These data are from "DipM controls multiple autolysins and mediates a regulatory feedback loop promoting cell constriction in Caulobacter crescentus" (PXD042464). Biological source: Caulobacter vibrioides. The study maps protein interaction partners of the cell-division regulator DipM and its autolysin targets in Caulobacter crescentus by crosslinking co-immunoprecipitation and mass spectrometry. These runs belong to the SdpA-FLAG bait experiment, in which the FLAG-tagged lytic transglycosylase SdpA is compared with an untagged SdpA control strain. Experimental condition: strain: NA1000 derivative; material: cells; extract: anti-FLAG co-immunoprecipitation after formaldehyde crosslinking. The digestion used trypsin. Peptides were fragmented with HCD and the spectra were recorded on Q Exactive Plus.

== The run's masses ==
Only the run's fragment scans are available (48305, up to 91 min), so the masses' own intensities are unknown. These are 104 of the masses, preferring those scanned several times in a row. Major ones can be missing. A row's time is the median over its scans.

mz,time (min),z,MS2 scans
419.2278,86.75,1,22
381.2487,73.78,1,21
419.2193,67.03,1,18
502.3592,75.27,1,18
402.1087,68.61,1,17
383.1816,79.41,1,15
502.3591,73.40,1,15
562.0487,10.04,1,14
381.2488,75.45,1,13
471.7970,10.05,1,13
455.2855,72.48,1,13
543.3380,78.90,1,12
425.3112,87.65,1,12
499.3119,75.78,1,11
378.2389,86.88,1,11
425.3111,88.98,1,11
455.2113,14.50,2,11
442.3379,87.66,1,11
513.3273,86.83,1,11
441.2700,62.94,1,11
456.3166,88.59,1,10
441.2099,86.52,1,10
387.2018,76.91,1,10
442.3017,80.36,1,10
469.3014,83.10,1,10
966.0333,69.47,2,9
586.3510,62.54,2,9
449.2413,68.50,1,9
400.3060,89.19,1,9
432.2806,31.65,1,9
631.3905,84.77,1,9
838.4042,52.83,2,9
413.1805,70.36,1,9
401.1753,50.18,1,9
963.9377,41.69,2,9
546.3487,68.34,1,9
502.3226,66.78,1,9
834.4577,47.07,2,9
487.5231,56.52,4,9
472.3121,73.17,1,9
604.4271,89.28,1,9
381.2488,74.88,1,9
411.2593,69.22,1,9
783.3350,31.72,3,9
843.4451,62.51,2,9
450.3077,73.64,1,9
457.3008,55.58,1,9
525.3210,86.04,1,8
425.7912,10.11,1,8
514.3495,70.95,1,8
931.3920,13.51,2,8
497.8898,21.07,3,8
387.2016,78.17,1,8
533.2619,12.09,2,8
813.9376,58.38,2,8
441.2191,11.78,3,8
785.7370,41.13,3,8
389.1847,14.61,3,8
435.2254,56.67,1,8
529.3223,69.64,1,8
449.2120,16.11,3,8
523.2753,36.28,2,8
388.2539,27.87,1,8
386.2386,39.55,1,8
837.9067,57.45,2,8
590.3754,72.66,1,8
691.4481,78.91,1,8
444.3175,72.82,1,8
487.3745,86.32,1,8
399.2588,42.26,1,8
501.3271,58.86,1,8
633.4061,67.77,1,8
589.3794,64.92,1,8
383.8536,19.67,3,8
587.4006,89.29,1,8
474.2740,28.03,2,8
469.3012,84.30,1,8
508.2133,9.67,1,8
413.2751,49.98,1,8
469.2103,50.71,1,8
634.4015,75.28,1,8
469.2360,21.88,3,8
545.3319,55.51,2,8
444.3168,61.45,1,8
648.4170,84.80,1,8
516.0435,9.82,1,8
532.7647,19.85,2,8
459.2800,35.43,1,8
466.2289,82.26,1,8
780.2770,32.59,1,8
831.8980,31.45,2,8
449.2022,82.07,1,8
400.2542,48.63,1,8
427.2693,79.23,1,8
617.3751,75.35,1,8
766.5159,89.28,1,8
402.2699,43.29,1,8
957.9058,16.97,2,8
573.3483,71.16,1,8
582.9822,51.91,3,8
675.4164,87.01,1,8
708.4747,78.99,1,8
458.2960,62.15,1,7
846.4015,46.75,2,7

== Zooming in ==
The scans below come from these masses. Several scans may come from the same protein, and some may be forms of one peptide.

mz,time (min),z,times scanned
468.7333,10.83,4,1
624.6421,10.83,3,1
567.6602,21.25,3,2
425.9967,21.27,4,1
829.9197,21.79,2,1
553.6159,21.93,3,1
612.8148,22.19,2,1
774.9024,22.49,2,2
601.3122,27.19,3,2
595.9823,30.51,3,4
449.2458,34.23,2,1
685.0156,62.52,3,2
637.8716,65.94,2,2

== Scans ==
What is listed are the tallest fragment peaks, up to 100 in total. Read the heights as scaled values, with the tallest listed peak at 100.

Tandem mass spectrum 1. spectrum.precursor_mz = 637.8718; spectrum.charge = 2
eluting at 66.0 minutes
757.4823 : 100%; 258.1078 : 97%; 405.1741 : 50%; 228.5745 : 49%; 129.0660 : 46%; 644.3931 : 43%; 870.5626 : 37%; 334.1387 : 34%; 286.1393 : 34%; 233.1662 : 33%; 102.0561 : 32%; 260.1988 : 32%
Explained peaks:
Imm-E	102.0561
b2	129.0660
b3	258.1078
y2	260.1988
int(LGD)	286.1393
int(GEF)	334.1387
b4	405.1741
y6	644.3931
y7	757.4823
y8	870.5626
Proposed sequence: AGEFILGDIVLK 0.99

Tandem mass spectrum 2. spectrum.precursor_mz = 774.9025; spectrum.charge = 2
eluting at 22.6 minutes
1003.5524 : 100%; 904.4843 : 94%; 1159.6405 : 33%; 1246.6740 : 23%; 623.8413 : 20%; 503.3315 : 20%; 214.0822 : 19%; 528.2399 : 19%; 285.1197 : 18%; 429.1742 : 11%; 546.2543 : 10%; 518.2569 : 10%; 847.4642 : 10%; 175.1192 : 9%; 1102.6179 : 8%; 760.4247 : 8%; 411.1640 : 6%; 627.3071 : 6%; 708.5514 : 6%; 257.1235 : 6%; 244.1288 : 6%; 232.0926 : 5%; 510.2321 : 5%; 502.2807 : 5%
Explained peaks:
y1	175.1192
b3-H2O	214.0822
b3	232.0926
int(SGV)	244.1288
b4-H2O	285.1197
b6-H2O	429.1742
y10(2+)	502.2807
y4	503.3315
a7	518.2569
b7-H2O	528.2399
b7	546.2543
y13(2+)	623.8413
b8-H2O	627.3071
y7	760.4247
y8	847.4642
y9	904.4843
y10	1003.5524
y11	1102.6179
y12	1159.6405
y13	1246.6740
Proposed sequence: SGSASGVVGSAADSLKR 0.99

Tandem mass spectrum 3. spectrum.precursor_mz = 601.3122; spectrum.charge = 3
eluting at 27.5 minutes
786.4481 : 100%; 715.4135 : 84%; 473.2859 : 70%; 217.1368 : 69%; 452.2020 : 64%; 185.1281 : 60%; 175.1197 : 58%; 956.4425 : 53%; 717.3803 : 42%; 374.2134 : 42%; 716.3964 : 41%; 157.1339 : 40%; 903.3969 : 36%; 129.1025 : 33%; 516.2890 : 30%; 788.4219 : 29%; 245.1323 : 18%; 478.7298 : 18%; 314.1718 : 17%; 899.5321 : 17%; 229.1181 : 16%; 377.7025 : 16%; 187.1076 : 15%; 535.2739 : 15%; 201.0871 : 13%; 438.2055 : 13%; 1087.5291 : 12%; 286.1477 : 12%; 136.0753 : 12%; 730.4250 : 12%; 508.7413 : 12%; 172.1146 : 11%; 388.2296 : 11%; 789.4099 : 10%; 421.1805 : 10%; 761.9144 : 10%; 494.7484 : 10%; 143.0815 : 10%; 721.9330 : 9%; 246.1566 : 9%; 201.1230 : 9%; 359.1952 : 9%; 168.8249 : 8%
Explained peaks:
b2	143.0815
int(AL-CO)	157.1339
y1	175.1197
int(AL)	185.1281
int(EV-CO)	201.1230
int(EV)	229.1181
y2-NH3	286.1477
int(ALE)	314.1718
y3	374.2134
b9(2+)	452.2020
y4	473.2859
b10(2+)	508.7413
y6	715.4135
y7	786.4481
y8	899.5321
b9	903.3969
b11	1087.5291
Proposed sequence: AAM[+15.9949]NKGDQALALEVAQR 0.90

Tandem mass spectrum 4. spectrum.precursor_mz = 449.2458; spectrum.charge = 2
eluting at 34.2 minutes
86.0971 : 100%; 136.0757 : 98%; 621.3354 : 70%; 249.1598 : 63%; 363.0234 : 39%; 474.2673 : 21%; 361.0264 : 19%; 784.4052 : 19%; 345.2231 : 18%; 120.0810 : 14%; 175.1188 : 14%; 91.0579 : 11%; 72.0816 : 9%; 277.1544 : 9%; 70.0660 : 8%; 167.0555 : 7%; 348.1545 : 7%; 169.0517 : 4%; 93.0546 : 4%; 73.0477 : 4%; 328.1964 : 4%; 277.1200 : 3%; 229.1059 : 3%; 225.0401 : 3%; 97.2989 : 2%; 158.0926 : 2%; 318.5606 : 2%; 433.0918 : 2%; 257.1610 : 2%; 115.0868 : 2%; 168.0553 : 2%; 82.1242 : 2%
Explained peaks:
Imm-V	72.0816
Imm-L/I	86.0971
Imm-F	120.0810
Imm-Y	136.0757
y1-NH3	158.0926
y1	175.1188
a2	249.1598
y2-NH3	257.1610
int(FE)	277.1200
b2	277.1544
y3-NH3	328.1964
y3	345.2231
int(FEA)	348.1545
y4	474.2673
y5	621.3354
y6	784.4052
Proposed sequence: LYFEAVR 0.99

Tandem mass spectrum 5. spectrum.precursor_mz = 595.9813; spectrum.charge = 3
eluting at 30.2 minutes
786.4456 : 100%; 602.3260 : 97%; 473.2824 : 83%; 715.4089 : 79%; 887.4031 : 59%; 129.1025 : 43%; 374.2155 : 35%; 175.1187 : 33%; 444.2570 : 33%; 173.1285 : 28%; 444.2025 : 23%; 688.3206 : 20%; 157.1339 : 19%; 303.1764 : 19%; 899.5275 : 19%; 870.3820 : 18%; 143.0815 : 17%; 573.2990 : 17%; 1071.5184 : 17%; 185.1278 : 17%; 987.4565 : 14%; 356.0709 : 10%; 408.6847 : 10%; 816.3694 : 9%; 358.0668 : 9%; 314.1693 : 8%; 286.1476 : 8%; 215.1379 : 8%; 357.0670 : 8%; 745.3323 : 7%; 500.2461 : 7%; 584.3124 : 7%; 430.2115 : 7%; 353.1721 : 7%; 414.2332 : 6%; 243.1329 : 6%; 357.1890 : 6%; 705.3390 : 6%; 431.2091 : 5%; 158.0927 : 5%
Against scan 3, this peptide measures about 15.99 Da lighter. Recurring here: that scan's b2, y1, y3, y4, y6, y7 and y8. Shifted by that mass, divided by the ion's charge: that scan's b9 to 887.4031, b9(2+) to 444.2025, b11 to 1071.5184.
Explained peaks:
b2	143.0815
int(AL-CO)	157.1339
y1-NH3	158.0927
y1	175.1187
int(AL)	185.1278
int(LE-CO)	215.1379
int(LE)	243.1329
y2-NH3	286.1476
y2	303.1764
int(ALE)	314.1693
y3-NH3	357.1890
y3	374.2155
b8(2+)	408.6847
int(MNKG)	431.2091
b9(2+)	444.2025
y4	473.2824
y5-H2O	584.3124
y5	602.3260
y6	715.4089
y7	786.4456
b8	816.3694
b9-NH3	870.3820
b9	887.4031
y8	899.5275
b11	1071.5184
Proposed sequence: AAMNKGDQALALEVAQR 0.99

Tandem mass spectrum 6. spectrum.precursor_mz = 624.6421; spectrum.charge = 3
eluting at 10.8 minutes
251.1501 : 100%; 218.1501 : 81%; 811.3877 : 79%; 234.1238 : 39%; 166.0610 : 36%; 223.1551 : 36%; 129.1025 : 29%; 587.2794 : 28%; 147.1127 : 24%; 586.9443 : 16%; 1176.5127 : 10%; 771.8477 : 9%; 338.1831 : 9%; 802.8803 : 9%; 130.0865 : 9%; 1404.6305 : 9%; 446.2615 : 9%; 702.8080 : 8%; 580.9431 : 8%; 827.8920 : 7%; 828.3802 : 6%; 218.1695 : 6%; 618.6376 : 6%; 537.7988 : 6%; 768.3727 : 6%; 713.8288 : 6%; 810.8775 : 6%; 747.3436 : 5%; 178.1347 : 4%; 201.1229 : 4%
Explained peaks:
y1-H2O	129.1025
y1-NH3	130.0865
y1	147.1127
y2-NH3	201.1229
y2	218.1501
a2	223.1551
b2	251.1501
b3	338.1831
y4	446.2615
y10(2+)	537.7988
y16(3+)	586.9443
y16(3+)+i	587.2794
precursor-H2O(3+)	618.6376
b13(2+)	713.8288
y15-NH3(2+)	802.8803
y15(2+)	811.3877
b15(2+)	827.8920
Proposed sequence: LHSESEDRKTGADLDAK 0.90

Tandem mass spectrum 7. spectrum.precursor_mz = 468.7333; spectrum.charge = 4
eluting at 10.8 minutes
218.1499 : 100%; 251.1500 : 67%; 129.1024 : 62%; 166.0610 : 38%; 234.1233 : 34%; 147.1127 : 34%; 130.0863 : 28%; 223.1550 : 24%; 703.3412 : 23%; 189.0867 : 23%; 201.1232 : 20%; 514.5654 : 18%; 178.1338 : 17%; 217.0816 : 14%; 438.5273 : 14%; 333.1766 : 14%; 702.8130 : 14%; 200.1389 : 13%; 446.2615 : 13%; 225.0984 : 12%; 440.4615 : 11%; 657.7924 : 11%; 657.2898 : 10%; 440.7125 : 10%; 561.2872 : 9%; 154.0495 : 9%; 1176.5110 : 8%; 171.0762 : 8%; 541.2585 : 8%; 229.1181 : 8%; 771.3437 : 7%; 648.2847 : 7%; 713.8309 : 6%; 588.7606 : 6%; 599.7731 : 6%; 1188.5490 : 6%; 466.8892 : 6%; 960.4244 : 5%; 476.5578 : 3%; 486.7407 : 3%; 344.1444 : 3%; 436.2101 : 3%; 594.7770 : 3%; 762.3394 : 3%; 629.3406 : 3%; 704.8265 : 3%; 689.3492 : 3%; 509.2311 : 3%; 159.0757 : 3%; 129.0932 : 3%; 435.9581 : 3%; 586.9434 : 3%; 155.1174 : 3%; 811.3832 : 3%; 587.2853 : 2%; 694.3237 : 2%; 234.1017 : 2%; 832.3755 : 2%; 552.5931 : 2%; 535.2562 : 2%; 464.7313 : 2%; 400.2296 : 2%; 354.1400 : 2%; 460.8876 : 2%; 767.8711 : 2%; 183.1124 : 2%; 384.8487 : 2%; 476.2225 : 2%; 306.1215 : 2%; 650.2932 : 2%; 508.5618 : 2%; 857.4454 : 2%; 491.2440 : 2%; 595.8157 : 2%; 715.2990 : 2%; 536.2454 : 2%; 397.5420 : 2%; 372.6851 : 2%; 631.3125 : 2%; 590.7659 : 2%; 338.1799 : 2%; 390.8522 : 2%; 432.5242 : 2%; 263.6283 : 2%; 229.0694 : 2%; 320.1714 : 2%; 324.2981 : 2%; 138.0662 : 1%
Same neutral mass as scan 6, in a different charge state and at about the same time. Shared peaks include that scan's b2, b3, b13(2+), y1, y2, y4, y15(2+) and y16(3+).
Explained peaks:
y1-H2O	129.1024
y1-NH3	130.0863
y1	147.1127
int(TG)	159.0757
int(SE-CO)	189.0867
y2-H2O	200.1389
y2-NH3	201.1232
int(SE)	217.0816
y2	218.1499
a2	223.1550
int(HS)	225.0984
int(DL)	229.1181
b2	251.1500
b3-H2O	320.1714
y3	333.1766
b3	338.1799
int(DLD)	344.1444
int(HSE)	354.1400
int(DRK)	400.2296
y16(4+)	440.4615
y16(4+)+i	440.7125
y4	446.2615
b13(3+)	476.2225
b13(3+)+i	476.5578
b5-H2O	536.2454
y15(3+)	541.2585
y5	561.2872
y16(3+)	586.9434
y7	689.3492
b13-H2O(2+)	704.8265
b13(2+)	713.8309
y14(2+)	767.8711
y15(2+)	811.3832
Proposed sequence: LHSESEDRKTGADLDAK 0.99

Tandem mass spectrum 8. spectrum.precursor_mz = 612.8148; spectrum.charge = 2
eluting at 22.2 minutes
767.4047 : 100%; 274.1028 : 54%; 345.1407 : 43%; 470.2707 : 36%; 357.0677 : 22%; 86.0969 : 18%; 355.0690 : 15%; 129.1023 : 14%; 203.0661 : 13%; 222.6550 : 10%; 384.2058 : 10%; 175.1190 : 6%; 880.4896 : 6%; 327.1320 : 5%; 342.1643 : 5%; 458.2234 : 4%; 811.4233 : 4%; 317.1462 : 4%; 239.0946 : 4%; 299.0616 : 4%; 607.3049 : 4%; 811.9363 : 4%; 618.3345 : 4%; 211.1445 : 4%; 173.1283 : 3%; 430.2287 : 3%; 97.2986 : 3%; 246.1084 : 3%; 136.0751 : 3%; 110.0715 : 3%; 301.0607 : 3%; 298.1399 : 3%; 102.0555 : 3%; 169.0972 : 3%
Explained peaks:
Imm-L/I	86.0969
Imm-E	102.0555
int(PA)	169.0972
y1	175.1190
b2	203.0661
int(LP)	211.1445
a3	246.1084
b3	274.1028
int(PAE)	298.1399
a4	317.1462
b4-H2O	327.1320
b4	345.1407
y7(2+)	384.2058
a5	430.2287
b5	458.2234
y4	470.2707
y7	767.4047
y8	880.4896
Proposed sequence: SDAALPAEPPTR 0.99

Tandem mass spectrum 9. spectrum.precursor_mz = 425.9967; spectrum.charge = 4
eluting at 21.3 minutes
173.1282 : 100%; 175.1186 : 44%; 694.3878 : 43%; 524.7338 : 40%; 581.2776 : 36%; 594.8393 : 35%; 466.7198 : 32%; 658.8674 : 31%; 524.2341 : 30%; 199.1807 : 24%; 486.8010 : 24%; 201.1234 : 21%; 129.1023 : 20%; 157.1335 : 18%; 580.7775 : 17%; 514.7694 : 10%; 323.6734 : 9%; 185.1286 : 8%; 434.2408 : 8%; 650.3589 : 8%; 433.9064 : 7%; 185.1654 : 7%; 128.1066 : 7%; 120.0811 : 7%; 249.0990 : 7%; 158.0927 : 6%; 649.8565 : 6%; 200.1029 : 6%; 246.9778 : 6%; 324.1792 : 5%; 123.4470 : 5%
Explained peaks:
int(IA-CO)	157.1335
y1-NH3	158.0927
a2	173.1282
y1	175.1186
int(IA)	185.1286
int(AQ)	200.1029
b2	201.1234
y8(2+)	486.8010
y10(2+)	594.8393
y11-H2O(2+)	649.8565
y11-NH3(2+)	650.3589
y11(2+)	658.8674
y12(2+)	694.3878
Proposed sequence: TVIAQTDTKVEALRR 0.90

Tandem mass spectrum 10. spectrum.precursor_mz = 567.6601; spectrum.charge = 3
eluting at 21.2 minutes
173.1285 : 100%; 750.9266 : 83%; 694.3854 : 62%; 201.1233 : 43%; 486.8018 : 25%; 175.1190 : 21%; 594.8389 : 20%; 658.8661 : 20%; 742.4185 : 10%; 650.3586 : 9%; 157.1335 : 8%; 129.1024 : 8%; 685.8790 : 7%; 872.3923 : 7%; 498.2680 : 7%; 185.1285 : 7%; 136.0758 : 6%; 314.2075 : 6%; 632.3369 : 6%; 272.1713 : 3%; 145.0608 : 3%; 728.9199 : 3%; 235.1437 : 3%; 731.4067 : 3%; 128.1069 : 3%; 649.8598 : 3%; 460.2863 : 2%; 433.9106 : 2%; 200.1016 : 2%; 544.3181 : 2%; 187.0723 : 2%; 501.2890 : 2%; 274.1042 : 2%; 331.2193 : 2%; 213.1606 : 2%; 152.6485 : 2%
Same neutral mass as scan 9, at another charge and at about the same time. Shared peaks include that scan's b2, y1, y8(2+), y10(2+), y11(2+) and y12(2+).
Explained peaks:
int(IA-CO)	157.1335
a2	173.1285
y1	175.1190
int(IA)	185.1285
int(AQ)	200.1016
b2	201.1233
int(VI)	213.1606
b3	314.2075
y2	331.2193
y8(2+)	486.8018
y9(2+)	544.3181
y10(2+)	594.8389
y11-H2O(2+)	649.8598
y11-NH3(2+)	650.3586
y11(2+)	658.8661
b13(2+)	685.8790
y12(2+)	694.3854
y13-NH3(2+)	742.4185
y13(2+)	750.9266
Proposed sequence: TVIAQTDTKVEALRR 0.99

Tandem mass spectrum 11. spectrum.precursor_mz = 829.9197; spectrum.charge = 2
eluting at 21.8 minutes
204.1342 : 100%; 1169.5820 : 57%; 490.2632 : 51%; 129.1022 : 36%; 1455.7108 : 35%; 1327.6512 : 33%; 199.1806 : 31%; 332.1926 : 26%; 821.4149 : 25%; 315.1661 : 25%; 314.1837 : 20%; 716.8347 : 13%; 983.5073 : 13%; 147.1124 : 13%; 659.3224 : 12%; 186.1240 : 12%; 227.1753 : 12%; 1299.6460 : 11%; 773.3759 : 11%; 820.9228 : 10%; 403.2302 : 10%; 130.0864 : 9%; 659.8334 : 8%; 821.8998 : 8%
Explained peaks:
y1-H2O	129.1022
y1-NH3	130.0864
y1	147.1124
y2-H2O	186.1240
a2	199.1806
y2	204.1342
b2	227.1753
y3-H2O	314.1837
y3-NH3	315.1661
y3	332.1926
y4	403.2302
y5	490.2632
y12(2+)	659.3224
y13(2+)	716.8347
y14(2+)	773.3759
precursor-H2O(2+)	820.9228
precursor-NH3(2+)	821.4149
b8	983.5073
b10	1169.5820
y12-H2O	1299.6460
b12	1327.6512
b13	1455.7108
Proposed sequence: ILDQEIRDADSAQGK 0.99

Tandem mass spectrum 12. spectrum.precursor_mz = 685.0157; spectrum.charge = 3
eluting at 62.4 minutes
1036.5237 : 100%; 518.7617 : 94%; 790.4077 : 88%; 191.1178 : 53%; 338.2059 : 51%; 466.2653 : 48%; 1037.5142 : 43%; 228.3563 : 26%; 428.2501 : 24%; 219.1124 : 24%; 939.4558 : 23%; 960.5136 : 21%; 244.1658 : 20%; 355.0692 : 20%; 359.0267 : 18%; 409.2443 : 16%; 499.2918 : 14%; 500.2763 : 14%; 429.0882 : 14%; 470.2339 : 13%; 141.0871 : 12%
Explained peaks:
a2	191.1178
b2	219.1124
y8(2+)	470.2339
y9(2+)	518.7617
y8	939.4558
y9	1036.5237
Proposed sequence: AFADTGLLDIPPAAHAWMR 0.60

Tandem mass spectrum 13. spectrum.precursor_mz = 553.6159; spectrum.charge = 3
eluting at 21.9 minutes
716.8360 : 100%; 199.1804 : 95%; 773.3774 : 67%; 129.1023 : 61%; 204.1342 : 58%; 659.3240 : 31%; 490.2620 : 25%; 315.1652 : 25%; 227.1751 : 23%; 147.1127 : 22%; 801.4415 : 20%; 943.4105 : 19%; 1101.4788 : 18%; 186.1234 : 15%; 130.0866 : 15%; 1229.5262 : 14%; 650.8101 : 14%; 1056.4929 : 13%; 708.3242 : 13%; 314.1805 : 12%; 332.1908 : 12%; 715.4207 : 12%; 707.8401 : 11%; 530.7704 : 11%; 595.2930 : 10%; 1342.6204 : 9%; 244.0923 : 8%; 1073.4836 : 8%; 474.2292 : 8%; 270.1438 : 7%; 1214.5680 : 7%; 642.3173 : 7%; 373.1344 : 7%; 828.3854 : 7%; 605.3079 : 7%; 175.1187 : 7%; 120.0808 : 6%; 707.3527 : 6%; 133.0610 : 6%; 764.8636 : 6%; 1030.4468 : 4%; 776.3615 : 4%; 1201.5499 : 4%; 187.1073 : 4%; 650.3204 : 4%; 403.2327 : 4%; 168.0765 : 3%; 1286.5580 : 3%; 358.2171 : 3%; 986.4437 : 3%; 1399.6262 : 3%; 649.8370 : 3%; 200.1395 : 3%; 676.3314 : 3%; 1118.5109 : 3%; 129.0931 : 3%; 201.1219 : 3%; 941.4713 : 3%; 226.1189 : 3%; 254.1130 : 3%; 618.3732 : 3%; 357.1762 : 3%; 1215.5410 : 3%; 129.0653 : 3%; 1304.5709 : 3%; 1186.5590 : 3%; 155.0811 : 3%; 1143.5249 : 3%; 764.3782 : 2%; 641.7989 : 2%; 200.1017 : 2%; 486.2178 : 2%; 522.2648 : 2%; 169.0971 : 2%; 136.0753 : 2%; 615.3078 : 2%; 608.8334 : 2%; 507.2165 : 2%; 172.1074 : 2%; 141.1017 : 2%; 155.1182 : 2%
Same neutral mass as scan 11, in a different charge state and at about the same time. Recurring here: that scan's y1, y2, y3, y4, y5, y12(2+), y13(2+) and y14(2+).
Explained peaks:
y1-H2O	129.1023
y1-NH3	130.0866
y1	147.1127
int(AQ-CO)	172.1074
y2-H2O	186.1234
y2-NH3	187.1073
a2	199.1804
int(AQ)	200.1017
y2	204.1342
b2	227.1751
int(DQ)	244.0923
y3-H2O	314.1805
y3-NH3	315.1652
y3	332.1908
int(LDQ)	357.1762
int(DQE)	373.1344
y4	403.2327
y9(2+)	474.2292
int(LDQE)	486.2178
y5	490.2620
y10(2+)	530.7704
y11(2+)	595.2930
y12-H2O(2+)	650.3204
y12-NH3(2+)	650.8101
y12(2+)	659.3240
y7	676.3314
y13-NH3(2+)	708.3242
y13(2+)	716.8360
y14-H2O(2+)	764.3782
y14-NH3(2+)	764.8636
y14(2+)	773.3774
Proposed sequence: ILDQEIRDADSAQGK 0.99

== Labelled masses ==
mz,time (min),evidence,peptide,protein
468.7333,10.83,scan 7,LHSESEDRKTGADLDAK,PspA/IM30 family regulatory protein (A0A0H3CC43)
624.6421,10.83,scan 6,LHSESEDRKTGADLDAK,PspA/IM30 family regulatory protein (A0A0H3CC43)
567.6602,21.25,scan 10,TVIAQTDTKVEALRR,PspA/IM30 family regulatory protein (A0A0H3CC43)
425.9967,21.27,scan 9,TVIAQTDTKVEALRR,PspA/IM30 family regulatory protein (A0A0H3CC43)
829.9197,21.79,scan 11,ILDQEIRDADSAQGK,PspA/IM30 family regulatory protein (A0A0H3CC43)
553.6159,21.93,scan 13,ILDQEIRDADSAQGK,PspA/IM30 family regulatory protein (A0A0H3CC43)
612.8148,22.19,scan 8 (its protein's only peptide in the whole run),SDAALPAEPPTR,MuttS related protein (A0A0H3CCN6) (rests on one peptide)
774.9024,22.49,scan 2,SGSASGVVGSAADSLKR,PspA/IM30 family regulatory protein (A0A0H3CC43)
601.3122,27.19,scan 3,AAM[+15.9949]NKGDQALALEVAQR,PspA/IM30 family regulatory protein (A0A0H3CC43)
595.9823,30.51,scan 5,AAMNKGDQALALEVAQR,PspA/IM30 family regulatory protein (A0A0H3CC43)
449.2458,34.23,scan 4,LYFEAVR,Threonine synthase (A0A0H3CCG0)
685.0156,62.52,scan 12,AFADTGLLDIPPAAHAWMR (uncertain),"Threonine synthase (A0A0H3CCG0), if the peptide is right"
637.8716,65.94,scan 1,AGEFILGDIVLK,Uncharacterized protein (A0A0H3CDW3)

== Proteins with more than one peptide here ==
- Scans 2, 3, 5, 6, 7, 9, 10, 11 and 13: 5 peptides of PspA/IM30 family regulatory protein (CCNA_02447, A0A0H3CC43). These scans cover residues 30-44, 79-95, 122-136, 158-174 and 188-204 of its 252 residues.